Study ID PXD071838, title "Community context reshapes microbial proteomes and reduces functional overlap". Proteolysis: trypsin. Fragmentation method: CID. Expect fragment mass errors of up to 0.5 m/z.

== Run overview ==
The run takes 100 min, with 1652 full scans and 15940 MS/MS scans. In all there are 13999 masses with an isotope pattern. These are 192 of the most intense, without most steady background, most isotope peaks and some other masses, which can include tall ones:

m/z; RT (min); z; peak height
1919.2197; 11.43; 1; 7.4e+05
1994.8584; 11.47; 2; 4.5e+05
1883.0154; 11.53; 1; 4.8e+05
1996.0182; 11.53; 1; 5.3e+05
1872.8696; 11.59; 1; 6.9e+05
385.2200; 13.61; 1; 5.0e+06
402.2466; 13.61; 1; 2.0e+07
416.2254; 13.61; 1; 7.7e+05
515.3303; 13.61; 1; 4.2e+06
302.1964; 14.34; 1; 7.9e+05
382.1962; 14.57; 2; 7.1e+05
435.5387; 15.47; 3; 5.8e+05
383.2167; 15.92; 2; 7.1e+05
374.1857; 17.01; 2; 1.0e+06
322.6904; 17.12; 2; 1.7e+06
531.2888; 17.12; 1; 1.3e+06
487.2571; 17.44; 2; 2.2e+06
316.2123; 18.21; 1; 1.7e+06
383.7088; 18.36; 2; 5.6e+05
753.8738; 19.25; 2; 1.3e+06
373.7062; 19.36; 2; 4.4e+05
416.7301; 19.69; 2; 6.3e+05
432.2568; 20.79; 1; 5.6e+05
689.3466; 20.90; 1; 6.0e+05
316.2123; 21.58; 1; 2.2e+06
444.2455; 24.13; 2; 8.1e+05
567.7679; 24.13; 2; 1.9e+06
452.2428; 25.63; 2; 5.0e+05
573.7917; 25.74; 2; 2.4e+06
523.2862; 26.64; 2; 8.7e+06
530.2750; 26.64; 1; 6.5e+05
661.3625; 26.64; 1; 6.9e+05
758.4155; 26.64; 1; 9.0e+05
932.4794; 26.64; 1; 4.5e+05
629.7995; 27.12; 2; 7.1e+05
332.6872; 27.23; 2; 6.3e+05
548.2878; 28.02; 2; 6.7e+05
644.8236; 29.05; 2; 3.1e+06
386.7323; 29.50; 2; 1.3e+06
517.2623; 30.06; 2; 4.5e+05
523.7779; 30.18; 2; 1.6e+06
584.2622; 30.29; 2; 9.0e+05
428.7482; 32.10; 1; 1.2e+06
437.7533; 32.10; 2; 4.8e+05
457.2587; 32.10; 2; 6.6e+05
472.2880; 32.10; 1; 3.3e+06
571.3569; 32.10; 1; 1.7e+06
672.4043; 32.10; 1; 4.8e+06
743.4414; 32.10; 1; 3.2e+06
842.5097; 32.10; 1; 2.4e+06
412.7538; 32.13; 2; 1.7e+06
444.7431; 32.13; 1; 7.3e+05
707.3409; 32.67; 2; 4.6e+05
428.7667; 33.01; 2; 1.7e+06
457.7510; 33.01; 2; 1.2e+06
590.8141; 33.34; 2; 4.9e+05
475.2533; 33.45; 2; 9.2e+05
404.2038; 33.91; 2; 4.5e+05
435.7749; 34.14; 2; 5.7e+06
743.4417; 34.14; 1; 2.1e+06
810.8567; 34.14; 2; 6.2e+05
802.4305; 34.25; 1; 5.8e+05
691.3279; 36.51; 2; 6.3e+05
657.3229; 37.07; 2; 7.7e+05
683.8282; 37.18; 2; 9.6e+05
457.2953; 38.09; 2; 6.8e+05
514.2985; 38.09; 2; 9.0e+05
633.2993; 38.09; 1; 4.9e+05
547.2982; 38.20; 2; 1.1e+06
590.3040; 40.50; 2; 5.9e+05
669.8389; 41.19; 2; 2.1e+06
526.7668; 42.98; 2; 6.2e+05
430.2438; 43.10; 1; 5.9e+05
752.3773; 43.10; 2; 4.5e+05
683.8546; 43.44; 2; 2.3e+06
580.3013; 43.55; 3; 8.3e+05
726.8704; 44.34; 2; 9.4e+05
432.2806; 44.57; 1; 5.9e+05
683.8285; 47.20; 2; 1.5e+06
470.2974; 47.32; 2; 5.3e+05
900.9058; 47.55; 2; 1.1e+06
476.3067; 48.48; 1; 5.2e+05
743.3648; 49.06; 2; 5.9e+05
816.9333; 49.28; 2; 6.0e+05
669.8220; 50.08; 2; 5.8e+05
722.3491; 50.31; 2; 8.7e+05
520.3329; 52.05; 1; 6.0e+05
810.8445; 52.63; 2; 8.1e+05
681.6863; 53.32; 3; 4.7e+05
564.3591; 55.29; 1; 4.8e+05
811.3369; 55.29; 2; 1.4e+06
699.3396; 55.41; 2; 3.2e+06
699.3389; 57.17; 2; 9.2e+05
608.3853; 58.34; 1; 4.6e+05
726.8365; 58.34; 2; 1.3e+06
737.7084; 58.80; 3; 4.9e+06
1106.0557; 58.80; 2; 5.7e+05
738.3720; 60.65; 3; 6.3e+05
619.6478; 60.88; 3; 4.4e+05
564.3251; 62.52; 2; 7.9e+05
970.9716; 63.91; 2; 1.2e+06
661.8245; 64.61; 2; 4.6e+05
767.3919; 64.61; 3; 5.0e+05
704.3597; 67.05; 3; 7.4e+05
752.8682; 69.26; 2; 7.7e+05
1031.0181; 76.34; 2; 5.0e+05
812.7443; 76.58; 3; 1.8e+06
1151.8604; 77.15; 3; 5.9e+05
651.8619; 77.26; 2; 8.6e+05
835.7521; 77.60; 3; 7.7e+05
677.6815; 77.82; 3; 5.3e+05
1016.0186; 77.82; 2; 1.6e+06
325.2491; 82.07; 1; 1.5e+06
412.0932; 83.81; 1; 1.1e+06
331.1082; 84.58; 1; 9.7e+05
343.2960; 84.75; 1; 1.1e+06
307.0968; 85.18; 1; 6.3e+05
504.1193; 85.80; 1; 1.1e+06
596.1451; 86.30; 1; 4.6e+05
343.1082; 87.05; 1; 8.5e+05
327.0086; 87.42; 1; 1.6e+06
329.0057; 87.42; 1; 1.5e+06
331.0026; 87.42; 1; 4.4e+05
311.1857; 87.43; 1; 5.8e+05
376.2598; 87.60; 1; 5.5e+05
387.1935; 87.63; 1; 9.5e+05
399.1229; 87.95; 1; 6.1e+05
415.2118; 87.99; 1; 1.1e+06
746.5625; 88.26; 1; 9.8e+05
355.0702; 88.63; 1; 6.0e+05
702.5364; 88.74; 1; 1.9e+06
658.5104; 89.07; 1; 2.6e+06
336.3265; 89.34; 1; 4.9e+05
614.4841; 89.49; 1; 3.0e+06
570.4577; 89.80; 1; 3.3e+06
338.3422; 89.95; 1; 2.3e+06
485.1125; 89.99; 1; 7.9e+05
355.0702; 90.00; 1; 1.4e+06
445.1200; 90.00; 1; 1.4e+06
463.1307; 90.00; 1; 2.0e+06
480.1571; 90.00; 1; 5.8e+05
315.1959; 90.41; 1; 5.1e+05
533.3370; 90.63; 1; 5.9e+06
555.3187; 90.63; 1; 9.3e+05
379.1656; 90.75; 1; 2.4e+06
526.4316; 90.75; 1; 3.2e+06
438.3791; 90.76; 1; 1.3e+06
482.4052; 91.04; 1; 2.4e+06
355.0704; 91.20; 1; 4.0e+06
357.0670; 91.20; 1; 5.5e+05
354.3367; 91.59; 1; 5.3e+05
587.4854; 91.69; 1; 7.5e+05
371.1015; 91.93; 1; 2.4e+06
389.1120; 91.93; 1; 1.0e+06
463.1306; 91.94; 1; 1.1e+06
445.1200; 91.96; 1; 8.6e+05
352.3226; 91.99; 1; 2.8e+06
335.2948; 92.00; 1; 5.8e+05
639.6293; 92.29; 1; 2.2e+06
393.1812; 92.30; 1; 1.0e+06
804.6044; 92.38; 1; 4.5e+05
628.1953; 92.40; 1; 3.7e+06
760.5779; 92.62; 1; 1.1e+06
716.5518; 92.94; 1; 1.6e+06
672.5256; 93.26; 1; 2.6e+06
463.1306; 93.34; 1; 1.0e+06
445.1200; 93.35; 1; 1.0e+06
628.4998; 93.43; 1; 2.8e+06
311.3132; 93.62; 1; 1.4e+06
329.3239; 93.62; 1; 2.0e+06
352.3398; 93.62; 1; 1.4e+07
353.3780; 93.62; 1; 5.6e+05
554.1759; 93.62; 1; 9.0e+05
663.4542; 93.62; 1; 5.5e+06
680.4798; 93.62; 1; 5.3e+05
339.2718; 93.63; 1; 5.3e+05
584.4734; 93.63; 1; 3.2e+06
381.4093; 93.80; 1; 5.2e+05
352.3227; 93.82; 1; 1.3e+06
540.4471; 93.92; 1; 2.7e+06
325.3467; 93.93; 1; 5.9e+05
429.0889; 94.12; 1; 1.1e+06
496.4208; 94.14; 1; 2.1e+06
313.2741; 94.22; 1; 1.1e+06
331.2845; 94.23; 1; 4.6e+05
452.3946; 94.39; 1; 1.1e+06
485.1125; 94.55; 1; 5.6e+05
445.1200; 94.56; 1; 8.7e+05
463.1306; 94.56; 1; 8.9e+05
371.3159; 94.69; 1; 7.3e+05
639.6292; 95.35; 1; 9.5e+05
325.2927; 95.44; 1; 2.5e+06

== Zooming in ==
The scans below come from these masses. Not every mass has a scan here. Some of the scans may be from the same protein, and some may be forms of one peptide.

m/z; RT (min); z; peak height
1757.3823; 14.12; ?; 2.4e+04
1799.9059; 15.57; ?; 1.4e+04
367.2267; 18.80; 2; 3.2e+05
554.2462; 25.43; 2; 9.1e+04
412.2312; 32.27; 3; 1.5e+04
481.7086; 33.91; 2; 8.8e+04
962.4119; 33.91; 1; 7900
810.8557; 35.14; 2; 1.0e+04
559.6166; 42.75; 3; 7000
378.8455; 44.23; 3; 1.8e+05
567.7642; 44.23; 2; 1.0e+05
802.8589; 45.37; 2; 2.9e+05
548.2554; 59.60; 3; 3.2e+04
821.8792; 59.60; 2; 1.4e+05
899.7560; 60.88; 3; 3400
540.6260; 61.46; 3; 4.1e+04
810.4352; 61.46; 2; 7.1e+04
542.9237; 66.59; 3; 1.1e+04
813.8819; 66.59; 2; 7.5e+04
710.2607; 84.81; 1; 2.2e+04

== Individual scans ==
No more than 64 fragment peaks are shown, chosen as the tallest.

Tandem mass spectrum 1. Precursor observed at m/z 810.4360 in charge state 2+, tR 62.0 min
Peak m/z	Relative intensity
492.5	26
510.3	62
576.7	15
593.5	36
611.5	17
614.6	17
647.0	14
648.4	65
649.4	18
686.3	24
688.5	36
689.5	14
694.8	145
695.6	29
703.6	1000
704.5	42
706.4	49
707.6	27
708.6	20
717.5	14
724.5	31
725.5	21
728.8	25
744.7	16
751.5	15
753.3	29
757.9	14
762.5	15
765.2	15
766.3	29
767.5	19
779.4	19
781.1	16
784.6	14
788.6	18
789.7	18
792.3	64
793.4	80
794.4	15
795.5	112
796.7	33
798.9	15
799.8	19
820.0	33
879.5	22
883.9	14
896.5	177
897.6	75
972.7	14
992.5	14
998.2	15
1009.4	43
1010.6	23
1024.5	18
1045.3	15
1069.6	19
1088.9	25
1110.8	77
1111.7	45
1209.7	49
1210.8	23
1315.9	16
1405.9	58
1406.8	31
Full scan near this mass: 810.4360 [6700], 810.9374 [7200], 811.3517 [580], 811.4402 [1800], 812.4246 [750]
Possible sequences:
- TIPVVTITFDNNSAK, 99%
Fragment assignments: 648.4 y6, 795.5 y7, 896.5 y8, 1110.8 y10, 1209.7 y11, 1405.9 y13, 703.6 y13++, 510.3 b5, 724.5 b7, 879.5 y8-NH3, 694.8 y13-H2O++, 492.5 b5-H2O, 593.5 b6-H2O, 706.4 b7-H2O, 649.4 y6 isotope, 707.6 b7-H2O isotope, 796.7 y7 isotope, 897.6 y8 isotope, 1111.7 y10 isotope, 1210.8 y11 isotope, 1406.8 y13 isotope

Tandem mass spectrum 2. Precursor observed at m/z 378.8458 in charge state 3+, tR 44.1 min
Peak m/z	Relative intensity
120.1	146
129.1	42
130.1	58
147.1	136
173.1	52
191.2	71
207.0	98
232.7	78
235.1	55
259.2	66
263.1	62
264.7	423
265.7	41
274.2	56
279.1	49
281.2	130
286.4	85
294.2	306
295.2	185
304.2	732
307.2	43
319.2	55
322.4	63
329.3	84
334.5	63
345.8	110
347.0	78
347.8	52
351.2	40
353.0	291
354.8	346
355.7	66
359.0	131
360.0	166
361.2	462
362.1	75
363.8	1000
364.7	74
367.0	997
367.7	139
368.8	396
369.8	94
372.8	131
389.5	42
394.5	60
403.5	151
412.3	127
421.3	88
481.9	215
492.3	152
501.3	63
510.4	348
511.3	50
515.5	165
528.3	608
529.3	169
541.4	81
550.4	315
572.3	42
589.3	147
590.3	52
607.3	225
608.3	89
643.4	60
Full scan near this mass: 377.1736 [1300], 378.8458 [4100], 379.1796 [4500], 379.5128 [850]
Possible sequences:
- DGRYDFSFK, 99%
Fragment assignments: 147.1 y1, 294.2 y2, 528.3 y4, 264.7 y4++, 643.4 y5, 322.4 y5++, 481.9 y7++, 510.4 y8++, 173.1 b2, 329.3 b3, 492.3 b4, 607.3 b5, 304.2 b5++, 421.3 b7++, 130.1 y1-NH3, 589.3 b5-H2O, 368.8 b6-H2O++, 412.3 b7-H2O++, 372.8 p-H2O+++, 120.1 imm. F, 529.3 y4 isotope, 608.3 b5 isotope

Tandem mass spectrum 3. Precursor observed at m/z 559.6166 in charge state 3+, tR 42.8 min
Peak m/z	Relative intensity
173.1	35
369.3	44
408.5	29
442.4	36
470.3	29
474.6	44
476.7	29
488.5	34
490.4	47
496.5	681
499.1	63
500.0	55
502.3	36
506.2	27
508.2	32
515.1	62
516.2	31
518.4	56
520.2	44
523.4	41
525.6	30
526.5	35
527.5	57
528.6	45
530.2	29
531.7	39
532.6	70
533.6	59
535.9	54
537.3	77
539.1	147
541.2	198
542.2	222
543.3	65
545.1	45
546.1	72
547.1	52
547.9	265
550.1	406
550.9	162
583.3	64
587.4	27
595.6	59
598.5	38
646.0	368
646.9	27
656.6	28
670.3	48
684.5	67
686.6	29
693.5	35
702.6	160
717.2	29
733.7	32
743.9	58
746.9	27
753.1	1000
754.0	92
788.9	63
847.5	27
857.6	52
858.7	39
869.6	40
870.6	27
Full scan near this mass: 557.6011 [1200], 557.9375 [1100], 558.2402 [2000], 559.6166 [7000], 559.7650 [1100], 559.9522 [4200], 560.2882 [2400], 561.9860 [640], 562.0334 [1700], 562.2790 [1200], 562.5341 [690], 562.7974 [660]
Possible sequences:
- TATITVKDYTFDSSK, 99%
Fragment assignments: 583.3 y5, 684.5 y6, 646.0 y11++, 702.6 y12++, 753.1 y13++, 173.1 b2, 587.4 b6, 547.9 b10++, 539.1 b10-H2O++

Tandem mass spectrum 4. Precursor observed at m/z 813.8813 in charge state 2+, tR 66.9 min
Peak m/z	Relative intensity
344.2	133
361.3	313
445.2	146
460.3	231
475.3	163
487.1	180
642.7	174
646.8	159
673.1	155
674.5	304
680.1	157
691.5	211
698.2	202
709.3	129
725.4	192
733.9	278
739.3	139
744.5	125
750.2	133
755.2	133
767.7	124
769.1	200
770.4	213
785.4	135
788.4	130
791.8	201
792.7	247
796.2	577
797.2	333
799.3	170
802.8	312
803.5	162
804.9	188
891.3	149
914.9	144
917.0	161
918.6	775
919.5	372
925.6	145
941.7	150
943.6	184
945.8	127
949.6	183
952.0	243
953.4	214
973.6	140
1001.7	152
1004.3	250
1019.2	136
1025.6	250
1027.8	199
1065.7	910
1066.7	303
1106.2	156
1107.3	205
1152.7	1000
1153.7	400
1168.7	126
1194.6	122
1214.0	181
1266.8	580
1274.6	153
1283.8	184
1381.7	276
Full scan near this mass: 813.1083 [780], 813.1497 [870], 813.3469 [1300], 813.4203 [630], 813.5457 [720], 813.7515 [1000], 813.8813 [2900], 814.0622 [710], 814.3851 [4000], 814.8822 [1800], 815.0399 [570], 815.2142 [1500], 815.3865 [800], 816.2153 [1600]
Possible sequences:
- VDEMSFDETLVDVK, 99%
Fragment assignments: 361.3 y3, 460.3 y4, 674.5 y6, 803.5 y7, 918.6 y8, 1065.7 y9, 1152.7 y10, 1283.8 y11, 344.2 b3, 475.3 b4, 709.3 b6, 953.4 b8, 1381.7 b12, 804.9 p-H2O++, 919.5 y8 isotope, 1066.7 y9 isotope, 1153.7 y10 isotope

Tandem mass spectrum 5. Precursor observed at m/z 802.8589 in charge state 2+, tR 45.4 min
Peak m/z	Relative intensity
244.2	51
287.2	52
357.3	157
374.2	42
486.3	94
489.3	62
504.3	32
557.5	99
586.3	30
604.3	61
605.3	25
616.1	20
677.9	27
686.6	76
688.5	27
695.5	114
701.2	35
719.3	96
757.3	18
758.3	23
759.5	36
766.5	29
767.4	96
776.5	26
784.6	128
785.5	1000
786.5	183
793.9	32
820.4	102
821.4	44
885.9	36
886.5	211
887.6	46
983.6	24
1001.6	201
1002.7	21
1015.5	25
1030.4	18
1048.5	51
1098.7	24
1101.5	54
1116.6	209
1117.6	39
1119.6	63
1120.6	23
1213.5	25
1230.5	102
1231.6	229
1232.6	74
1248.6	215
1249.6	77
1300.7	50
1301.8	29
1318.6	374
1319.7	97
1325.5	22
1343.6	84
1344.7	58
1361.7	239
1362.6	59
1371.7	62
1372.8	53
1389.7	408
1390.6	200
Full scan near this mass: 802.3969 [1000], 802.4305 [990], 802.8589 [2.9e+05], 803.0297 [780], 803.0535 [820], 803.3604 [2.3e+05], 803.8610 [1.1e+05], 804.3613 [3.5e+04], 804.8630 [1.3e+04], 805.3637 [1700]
Possible sequences:
- SQASDDDTPMAELPK, 99%
Fragment assignments: 244.2 y2, 357.3 y3, 486.3 y4, 557.5 y5, 688.5 y6, 785.5 y7, 886.5 y8, 1001.6 y9, 1116.6 y10, 1231.6 y11, 1318.6 y12, 1389.7 y13, 695.5 y13++, 759.5 y14++, 287.2 b3, 374.2 b4, 489.3 b5, 604.3 b6, 719.3 b7, 820.4 b8, 1048.5 b10, 1119.6 b11, 1248.6 b12, 1361.7 b13, 767.4 y7-H2O, 983.6 y9-H2O, 1098.7 y10-H2O, 1213.5 y11-H2O, 1300.7 y12-H2O, 1371.7 y13-H2O, 586.3 b6-H2O, 1030.4 b10-H2O, 1101.5 b11-H2O, 1230.5 b12-H2O, 1343.6 b13-H2O, 793.9 p-H2O++, 605.3 b6 isotope, 786.5 y7 isotope, 821.4 b8 isotope, 887.6 y8 isotope, 1002.7 y9 isotope, 1117.6 y10 isotope, 1120.6 b11 isotope, 1232.6 y11 isotope, 1249.6 b12 isotope, 1301.8 y12-H2O isotope, 1319.7 y12 isotope, 1362.6 b13 isotope, 1372.8 y13-H2O isotope, 1390.6 y13 isotope

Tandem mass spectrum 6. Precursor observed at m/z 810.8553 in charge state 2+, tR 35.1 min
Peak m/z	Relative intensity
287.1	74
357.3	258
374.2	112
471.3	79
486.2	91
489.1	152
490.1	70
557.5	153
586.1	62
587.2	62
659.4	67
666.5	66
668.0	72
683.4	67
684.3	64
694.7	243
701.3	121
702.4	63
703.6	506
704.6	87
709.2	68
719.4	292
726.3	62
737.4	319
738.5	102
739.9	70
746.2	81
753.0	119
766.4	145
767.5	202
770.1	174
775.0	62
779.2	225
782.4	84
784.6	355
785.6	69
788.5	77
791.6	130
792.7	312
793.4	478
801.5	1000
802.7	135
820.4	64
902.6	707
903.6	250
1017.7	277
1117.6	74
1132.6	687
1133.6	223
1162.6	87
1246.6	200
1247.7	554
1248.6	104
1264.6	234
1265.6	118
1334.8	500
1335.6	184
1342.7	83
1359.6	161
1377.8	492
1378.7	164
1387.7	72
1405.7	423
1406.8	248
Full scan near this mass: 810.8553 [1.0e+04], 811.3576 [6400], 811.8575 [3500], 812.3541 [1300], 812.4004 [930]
Against scan 5, this peptide measures about 15.99 Da heavier. The peaks in common include that scan's b3, b4, b5, b7, b8, y4 and y5. Shifted by that mass: that scan's b12 to 1264.6, b13 to 1377.8, y7 to 801.5, y8 to 902.6, y9 to 1017.7.
Possible sequences:
- SQASDDDTPM[Oxidation]AELPK, 99%
Fragment assignments: 486.2 y4, 557.5 y5, 801.5 y7, 902.6 y8, 1017.7 y9, 1132.6 y10, 1247.7 y11, 1334.8 y12, 668.0 y12++, 1405.7 y13, 703.6 y13++, 767.5 y14++, 287.1 b3, 374.2 b4, 489.1 b5, 719.4 b7, 820.4 b8, 1264.6 b12, 1377.8 b13, 1387.7 y13-H2O, 471.3 b5-H2O, 701.3 b7-H2O, 1117.6 b11-H2O, 1246.6 b12-H2O, 1359.6 b13-H2O, 357.3 b4-NH3 or y3, 802.7 y7 isotope, 903.6 y8 isotope, 1133.6 y10 isotope, 1248.6 y11 isotope, 1265.6 b12 isotope, 1335.6 y12 isotope, 1378.7 b13 isotope, 1406.8 y13 isotope

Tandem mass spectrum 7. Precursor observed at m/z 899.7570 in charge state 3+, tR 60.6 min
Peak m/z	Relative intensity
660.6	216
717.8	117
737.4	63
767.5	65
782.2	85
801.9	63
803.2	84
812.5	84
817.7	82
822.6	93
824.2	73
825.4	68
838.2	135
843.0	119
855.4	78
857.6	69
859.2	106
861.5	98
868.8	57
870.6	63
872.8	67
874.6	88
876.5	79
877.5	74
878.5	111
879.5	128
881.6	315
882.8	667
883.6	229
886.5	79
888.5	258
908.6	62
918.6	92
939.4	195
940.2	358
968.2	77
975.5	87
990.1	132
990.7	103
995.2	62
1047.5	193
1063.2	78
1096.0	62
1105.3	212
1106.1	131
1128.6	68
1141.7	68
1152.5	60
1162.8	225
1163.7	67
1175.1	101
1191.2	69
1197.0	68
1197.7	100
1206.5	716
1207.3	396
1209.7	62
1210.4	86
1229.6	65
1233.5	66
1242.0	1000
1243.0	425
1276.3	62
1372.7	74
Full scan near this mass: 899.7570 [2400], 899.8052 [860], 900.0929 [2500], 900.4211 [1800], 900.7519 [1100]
Possible sequences:
- SQASDDDTPM[Oxidation]AELPKLTTFAANETK, 99%
Fragment assignments: 881.6 y8, 717.8 y13++, 782.2 y14++, 817.7 y15++, 939.4 y17++, 990.1 y18++, 1047.5 y19++, 1105.3 y20++, 1162.8 y21++, 1206.5 y22++, 1242.0 y23++, 801.9 b15++, 1276.3 b24++, 803.2 b8-NH3, 660.6 y18+++ or y12++

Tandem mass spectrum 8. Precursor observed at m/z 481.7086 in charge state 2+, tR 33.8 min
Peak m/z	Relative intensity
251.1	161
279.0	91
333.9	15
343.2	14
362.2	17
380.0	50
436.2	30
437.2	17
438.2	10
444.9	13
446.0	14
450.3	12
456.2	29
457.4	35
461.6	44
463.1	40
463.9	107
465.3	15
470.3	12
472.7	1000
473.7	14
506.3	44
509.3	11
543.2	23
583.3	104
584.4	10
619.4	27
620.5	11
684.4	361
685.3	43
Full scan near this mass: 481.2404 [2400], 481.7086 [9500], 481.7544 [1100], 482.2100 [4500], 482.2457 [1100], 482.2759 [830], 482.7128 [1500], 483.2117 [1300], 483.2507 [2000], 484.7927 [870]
Possible sequences:
- DYTFDSSK, 90%
Fragment assignments: 436.2 y4, 583.3 y5, 684.4 y6, 279.0 b2, 380.0 b3, 251.1 a2, 472.7 p-H2O++, 584.4 y5 isotope, 685.3 y6 isotope

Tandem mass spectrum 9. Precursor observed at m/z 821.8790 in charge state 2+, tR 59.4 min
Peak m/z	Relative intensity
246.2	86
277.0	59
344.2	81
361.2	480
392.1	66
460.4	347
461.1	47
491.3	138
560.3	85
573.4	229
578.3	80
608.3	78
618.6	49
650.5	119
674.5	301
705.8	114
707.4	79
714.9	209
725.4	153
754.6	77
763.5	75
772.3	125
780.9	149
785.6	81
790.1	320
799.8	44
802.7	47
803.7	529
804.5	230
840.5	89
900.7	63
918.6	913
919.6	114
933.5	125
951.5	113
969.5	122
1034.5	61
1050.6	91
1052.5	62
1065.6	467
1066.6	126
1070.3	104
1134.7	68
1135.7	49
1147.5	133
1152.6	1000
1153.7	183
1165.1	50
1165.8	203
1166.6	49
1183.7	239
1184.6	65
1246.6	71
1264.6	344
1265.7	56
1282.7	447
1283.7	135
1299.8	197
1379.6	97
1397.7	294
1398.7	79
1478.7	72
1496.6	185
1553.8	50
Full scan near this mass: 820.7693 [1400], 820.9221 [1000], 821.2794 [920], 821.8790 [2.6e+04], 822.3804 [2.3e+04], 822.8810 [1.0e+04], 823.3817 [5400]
Against scan 4, this peptide measures about 16.00 Da heavier. Shared peaks include that scan's b3, y3, y4, y6, y7, y8, y9 and y10. Shifted by that mass: scan 4's b4 to 491.3, b6 to 725.4, b8 to 969.5, b12 to 1397.7, y11 to 1299.8.
Possible sequences:
- VDEM[Oxidation]SFDETLVDVK, 99%
Fragment assignments: 246.2 y2, 361.2 y3, 460.4 y4, 573.4 y5, 674.5 y6, 803.7 y7, 918.6 y8, 1065.6 y9, 1152.6 y10, 1299.8 y11, 650.5 y11++, 714.9 y12++, 772.3 y13++, 344.2 b3, 491.3 b4, 578.3 b5, 725.4 b6, 840.5 b7, 969.5 b8, 1070.3 b9, 1183.7 b10, 1282.7 b11, 1397.7 b12, 1496.6 b13, 785.6 y7-H2O, 900.7 y8-H2O, 1134.7 y10-H2O, 763.5 y13-H2O++, 560.3 b5-H2O, 707.4 b6-H2O, 951.5 b8-H2O, 1052.5 b9-H2O, 1264.6 b11-H2O, 1379.6 b12-H2O, 1478.7 b13-H2O, 804.5 y7 isotope, 919.6 y8 isotope, 1066.6 y9 isotope, 1153.7 y10 isotope, 1184.6 b10 isotope, 1265.7 b11-H2O isotope, 1283.7 b11 isotope, 1398.7 b12 isotope

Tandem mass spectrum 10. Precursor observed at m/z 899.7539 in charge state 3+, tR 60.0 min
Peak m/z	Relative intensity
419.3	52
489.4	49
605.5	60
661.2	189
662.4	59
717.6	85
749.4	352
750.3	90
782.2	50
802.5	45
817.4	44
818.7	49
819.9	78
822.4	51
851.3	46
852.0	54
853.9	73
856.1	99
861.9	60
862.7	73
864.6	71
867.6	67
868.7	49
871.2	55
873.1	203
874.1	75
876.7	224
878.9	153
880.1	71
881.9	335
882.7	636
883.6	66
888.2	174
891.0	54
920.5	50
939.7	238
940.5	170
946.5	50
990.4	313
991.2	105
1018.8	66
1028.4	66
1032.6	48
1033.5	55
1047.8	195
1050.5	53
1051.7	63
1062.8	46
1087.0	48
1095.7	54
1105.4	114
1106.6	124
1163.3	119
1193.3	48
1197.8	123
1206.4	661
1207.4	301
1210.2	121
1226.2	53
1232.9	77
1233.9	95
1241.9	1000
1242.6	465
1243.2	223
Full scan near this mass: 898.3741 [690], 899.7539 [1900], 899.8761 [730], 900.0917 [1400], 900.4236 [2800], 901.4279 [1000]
Same precursor as scan 7. The peaks in common include that scan's y13++, y15++, y17++, y18++, y19++, y20++, y22++ and y23++.
Possible sequences:
- SQASDDDTPM[Oxidation]AELPKLTTFAANETK, 99%
Fragment assignments: 661.2 y12++, 717.6 y13++, 817.4 y15++, 891.0 y16++, 939.7 y17++, 990.4 y18++, 1047.8 y19++, 1105.4 y20++, 1206.4 y22++, 1241.9 y23++

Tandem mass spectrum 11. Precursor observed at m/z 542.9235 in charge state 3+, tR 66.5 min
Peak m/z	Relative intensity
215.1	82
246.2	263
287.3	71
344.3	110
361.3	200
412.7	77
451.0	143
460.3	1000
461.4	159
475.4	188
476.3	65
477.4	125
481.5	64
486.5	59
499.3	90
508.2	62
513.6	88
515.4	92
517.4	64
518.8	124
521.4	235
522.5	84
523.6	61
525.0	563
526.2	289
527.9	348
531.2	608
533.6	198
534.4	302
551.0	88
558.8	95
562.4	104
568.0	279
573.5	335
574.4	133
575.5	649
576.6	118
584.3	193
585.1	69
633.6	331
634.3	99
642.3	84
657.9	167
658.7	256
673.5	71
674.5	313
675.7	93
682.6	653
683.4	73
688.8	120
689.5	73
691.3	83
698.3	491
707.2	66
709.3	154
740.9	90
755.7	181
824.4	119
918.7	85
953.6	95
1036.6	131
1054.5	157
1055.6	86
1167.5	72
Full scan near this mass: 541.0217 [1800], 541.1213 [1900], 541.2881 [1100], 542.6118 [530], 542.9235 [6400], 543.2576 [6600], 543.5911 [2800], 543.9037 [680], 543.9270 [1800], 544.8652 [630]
The same neutral mass as scan 4, at another charge and at about the same time. Recurring here: scan 4's b4, b6, b8, y3, y4, y6 and y8.
Possible sequences:
- VDEMSFDETLVDVK, 99%
Fragment assignments: 246.2 y2, 361.3 y3, 460.3 y4, 573.5 y5, 287.3 y5++, 674.5 y6, 918.7 y8, 533.6 y9++, 642.3 y11++, 707.2 y12++, 215.1 b2, 475.4 b4, 562.4 b5, 709.3 b6, 824.4 b7, 412.7 b7++, 953.6 b8, 477.4 b8++, 1054.5 b9, 527.9 b9++, 1167.5 b10, 584.3 b10++, 740.9 b13++, 451.0 y8-H2O++, 568.0 y10-H2O++, 518.8 b9-H2O++, 575.5 b10-H2O++, 682.6 b12-H2O++, 344.3 b3 or y3-NH3, 633.6 b11++ or y11-H2O++, 691.3 b12++ or b6-H2O, 461.4 y4 isotope, 476.3 b4 isotope, 574.4 y5 isotope, 675.7 y6 isotope, 1055.6 b9 isotope

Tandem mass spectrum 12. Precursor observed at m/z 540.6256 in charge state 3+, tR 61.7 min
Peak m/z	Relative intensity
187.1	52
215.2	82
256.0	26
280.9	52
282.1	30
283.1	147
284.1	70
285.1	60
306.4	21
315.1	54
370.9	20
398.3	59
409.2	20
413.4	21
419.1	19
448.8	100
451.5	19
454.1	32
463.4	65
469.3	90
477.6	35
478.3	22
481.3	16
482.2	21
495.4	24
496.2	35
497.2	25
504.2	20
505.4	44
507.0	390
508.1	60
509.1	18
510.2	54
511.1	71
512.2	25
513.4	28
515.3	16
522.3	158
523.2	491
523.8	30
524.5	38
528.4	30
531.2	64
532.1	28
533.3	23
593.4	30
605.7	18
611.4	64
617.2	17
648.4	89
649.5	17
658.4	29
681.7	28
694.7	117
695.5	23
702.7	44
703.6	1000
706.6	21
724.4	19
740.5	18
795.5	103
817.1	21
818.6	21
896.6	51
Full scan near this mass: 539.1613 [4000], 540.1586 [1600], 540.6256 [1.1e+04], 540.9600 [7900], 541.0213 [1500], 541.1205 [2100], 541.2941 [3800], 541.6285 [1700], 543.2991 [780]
The same neutral mass as scan 1, in a different charge state and at about the same time. Shared peaks include scan 1's y6, y7, y8 and y13++.
Possible sequences:
- TIPVVTITFDNNSAK, 99%
Fragment assignments: 648.4 y6, 795.5 y7, 398.3 y7++, 896.6 y8, 448.8 y8++, 505.4 y9++, 703.6 y13++, 215.2 b2, 611.4 b6, 694.7 y13-H2O++, 649.5 y6 isotope

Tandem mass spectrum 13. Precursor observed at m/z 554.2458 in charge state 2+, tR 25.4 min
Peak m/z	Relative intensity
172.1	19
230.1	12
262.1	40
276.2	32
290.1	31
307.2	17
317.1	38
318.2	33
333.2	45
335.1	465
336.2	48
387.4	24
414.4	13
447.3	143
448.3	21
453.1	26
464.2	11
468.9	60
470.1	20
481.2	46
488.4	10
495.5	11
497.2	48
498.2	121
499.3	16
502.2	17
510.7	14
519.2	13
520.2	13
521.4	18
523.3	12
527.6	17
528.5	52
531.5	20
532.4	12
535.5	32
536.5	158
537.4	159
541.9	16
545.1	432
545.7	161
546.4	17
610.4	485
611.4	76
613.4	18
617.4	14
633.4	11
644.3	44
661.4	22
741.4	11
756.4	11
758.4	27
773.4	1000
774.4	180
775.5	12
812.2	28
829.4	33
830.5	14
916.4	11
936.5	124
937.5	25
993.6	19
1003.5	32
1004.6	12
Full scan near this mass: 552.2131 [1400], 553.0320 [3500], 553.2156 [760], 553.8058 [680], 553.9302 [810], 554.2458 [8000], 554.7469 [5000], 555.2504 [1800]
Possible sequences:
- NGYYYNASR, 99%
Fragment assignments: 262.1 y2, 333.2 y3, 447.3 y4, 610.4 y5, 773.4 y6, 387.4 y6++, 936.5 y7, 468.9 y7++, 497.2 y8++, 335.1 b3, 498.2 b4, 661.4 b5, 317.1 b3-H2O, 481.2 b4-NH3, 644.3 b5-NH3, 758.4 b6-NH3, 829.4 b7-NH3, 545.1 p-H2O++, 448.3 y4 isotope, 499.3 b4 isotope, 611.4 y5 isotope, 774.4 y6 isotope, 830.5 b7-NH3 isotope, 937.5 y7 isotope

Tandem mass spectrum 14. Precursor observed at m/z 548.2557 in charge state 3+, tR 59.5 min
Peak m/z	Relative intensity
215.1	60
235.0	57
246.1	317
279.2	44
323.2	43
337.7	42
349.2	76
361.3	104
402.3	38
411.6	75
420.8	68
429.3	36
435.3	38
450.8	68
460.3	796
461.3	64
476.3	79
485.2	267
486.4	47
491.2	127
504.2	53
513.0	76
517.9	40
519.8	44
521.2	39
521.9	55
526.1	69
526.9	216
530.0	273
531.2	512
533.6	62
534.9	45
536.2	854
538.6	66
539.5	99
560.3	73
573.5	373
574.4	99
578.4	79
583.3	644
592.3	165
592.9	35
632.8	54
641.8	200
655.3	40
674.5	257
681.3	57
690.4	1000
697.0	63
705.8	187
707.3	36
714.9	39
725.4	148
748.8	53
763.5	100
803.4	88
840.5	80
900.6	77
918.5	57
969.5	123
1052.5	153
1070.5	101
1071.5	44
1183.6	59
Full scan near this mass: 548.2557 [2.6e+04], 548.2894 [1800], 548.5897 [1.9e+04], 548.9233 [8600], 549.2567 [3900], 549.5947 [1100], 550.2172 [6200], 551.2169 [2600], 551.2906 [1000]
Same neutral mass as scan 9, at another charge and at about the same time. Recurring here: scan 9's y2, y3, y4, y5, y6, y7, y8 and y12++.
Possible sequences:
- VDEM[Oxidation]SFDETLVDVK, 99%
Fragment assignments: 246.1 y2, 361.3 y3, 460.3 y4, 573.5 y5, 674.5 y6, 803.4 y7, 402.3 y7++, 918.5 y8, 533.6 y9++, 714.9 y12++, 215.1 b2, 491.2 b4, 578.4 b5, 725.4 b6, 840.5 b7, 420.8 b7++, 969.5 b8, 485.2 b8++, 1070.5 b9, 536.2 b9++, 1183.6 b10, 592.3 b10++, 705.8 y12-H2O++, 763.5 y13-H2O++, 560.3 b5-H2O, 707.3 b6-H2O, 1052.5 b9-H2O, 526.9 b9-H2O++, 583.3 b10-H2O++, 690.4 b12-H2O++, 461.3 y4 isotope, 574.4 y5 isotope, 1071.5 b9 isotope

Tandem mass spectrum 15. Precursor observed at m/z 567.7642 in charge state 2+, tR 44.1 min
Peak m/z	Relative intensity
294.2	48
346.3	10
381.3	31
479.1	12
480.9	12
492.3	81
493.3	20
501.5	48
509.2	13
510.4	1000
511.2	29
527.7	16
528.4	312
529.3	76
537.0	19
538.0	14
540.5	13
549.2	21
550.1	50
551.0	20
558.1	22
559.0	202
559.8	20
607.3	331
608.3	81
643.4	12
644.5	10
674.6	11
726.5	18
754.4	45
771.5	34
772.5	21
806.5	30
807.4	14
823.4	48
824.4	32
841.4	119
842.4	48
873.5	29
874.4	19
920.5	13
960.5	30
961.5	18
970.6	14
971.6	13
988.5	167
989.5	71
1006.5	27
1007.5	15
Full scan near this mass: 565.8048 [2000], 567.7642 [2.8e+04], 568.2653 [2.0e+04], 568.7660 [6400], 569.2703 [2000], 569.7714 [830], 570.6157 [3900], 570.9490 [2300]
Same neutral mass as scan 2, in a different charge state and at about the same time. Recurring here: scan 2's b4, b5, y2, y4 and y8++.
Possible sequences:
- DGRYDFSFK, 99%
Fragment assignments: 294.2 y2, 381.3 y3, 528.4 y4, 806.5 y6, 510.4 y8++, 492.3 b4, 607.3 b5, 754.4 b6, 841.4 b7, 988.5 b8, 823.4 b7-H2O, 960.5 a8, 559.0 p-H2O++, 493.3 b4 isotope, 529.3 y4 isotope, 608.3 b5 isotope, 807.4 y6 isotope, 842.4 b7 isotope, 989.5 b8 isotope

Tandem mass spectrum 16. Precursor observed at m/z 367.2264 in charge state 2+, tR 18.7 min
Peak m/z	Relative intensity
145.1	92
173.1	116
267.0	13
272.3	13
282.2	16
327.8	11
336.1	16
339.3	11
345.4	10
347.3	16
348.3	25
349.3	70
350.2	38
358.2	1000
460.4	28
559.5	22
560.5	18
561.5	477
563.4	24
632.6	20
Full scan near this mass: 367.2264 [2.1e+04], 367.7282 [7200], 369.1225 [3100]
Possible sequences:
- TATITVK, 75%
Fragment assignments: 347.3 y3, 561.5 y5, 632.6 y6, 173.1 b2, 145.1 a2, 559.5 a6, 358.2 p-H2O++

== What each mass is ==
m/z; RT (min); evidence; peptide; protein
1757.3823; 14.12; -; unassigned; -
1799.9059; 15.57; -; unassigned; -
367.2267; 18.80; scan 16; TATITVK (uncertain); Ig-like domain (Group 3) (A0A1M6C3D4), if the peptide is right
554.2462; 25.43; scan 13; NGYYYNASR; Ig-like domain (Group 3) (A0A1M6C3D4)
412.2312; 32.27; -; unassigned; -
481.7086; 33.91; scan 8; DYTFDSSK; Ig-like domain (Group 3) (A0A1M6C3D4)
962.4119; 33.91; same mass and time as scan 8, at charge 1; DYTFDSSK; Ig-like domain (Group 3) (A0A1M6C3D4)
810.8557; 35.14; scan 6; SQASDDDTPM[Oxidation]AELPK; Ig-like domain (Group 3) (A0A1M6C3D4)
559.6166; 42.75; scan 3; TATITVKDYTFDSSK; Ig-like domain (Group 3) (A0A1M6C3D4)
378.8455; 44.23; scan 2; DGRYDFSFK; Ig-like domain (Group 3) (A0A1M6C3D4)
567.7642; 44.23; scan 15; DGRYDFSFK; Ig-like domain (Group 3) (A0A1M6C3D4)
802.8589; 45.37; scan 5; SQASDDDTPMAELPK; Ig-like domain (Group 3) (A0A1M6C3D4)
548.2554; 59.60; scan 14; VDEM[Oxidation]SFDETLVDVK; Ig-like domain (Group 3) (A0A1M6C3D4)
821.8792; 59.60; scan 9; VDEM[Oxidation]SFDETLVDVK; Ig-like domain (Group 3) (A0A1M6C3D4)
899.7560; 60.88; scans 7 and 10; SQASDDDTPM[Oxidation]AELPKLTTFAANETK; Ig-like domain (Group 3) (A0A1M6C3D4)
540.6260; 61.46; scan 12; TIPVVTITFDNNSAK; Ig-like domain (Group 3) (A0A1M6C3D4)
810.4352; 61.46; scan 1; TIPVVTITFDNNSAK; Ig-like domain (Group 3) (A0A1M6C3D4)
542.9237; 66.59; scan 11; VDEMSFDETLVDVK; Ig-like domain (Group 3) (A0A1M6C3D4)
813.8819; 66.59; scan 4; VDEMSFDETLVDVK; Ig-like domain (Group 3) (A0A1M6C3D4)
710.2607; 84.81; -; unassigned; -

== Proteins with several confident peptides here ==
- Scans 1, 2, 3, 4, 5, 6, 7, 8, 9, 10, 11, 12, 13, 14 and 15: 8 peptides of Ig-like domain (Group 3) (SAMN02745229_03264, A0A1M6C3D4, Butyrivibrio fibrisolvens). These scans cover residues 826-864, 898-906 and 957-995 of its 1418 residues. Scan 16 may belong here too.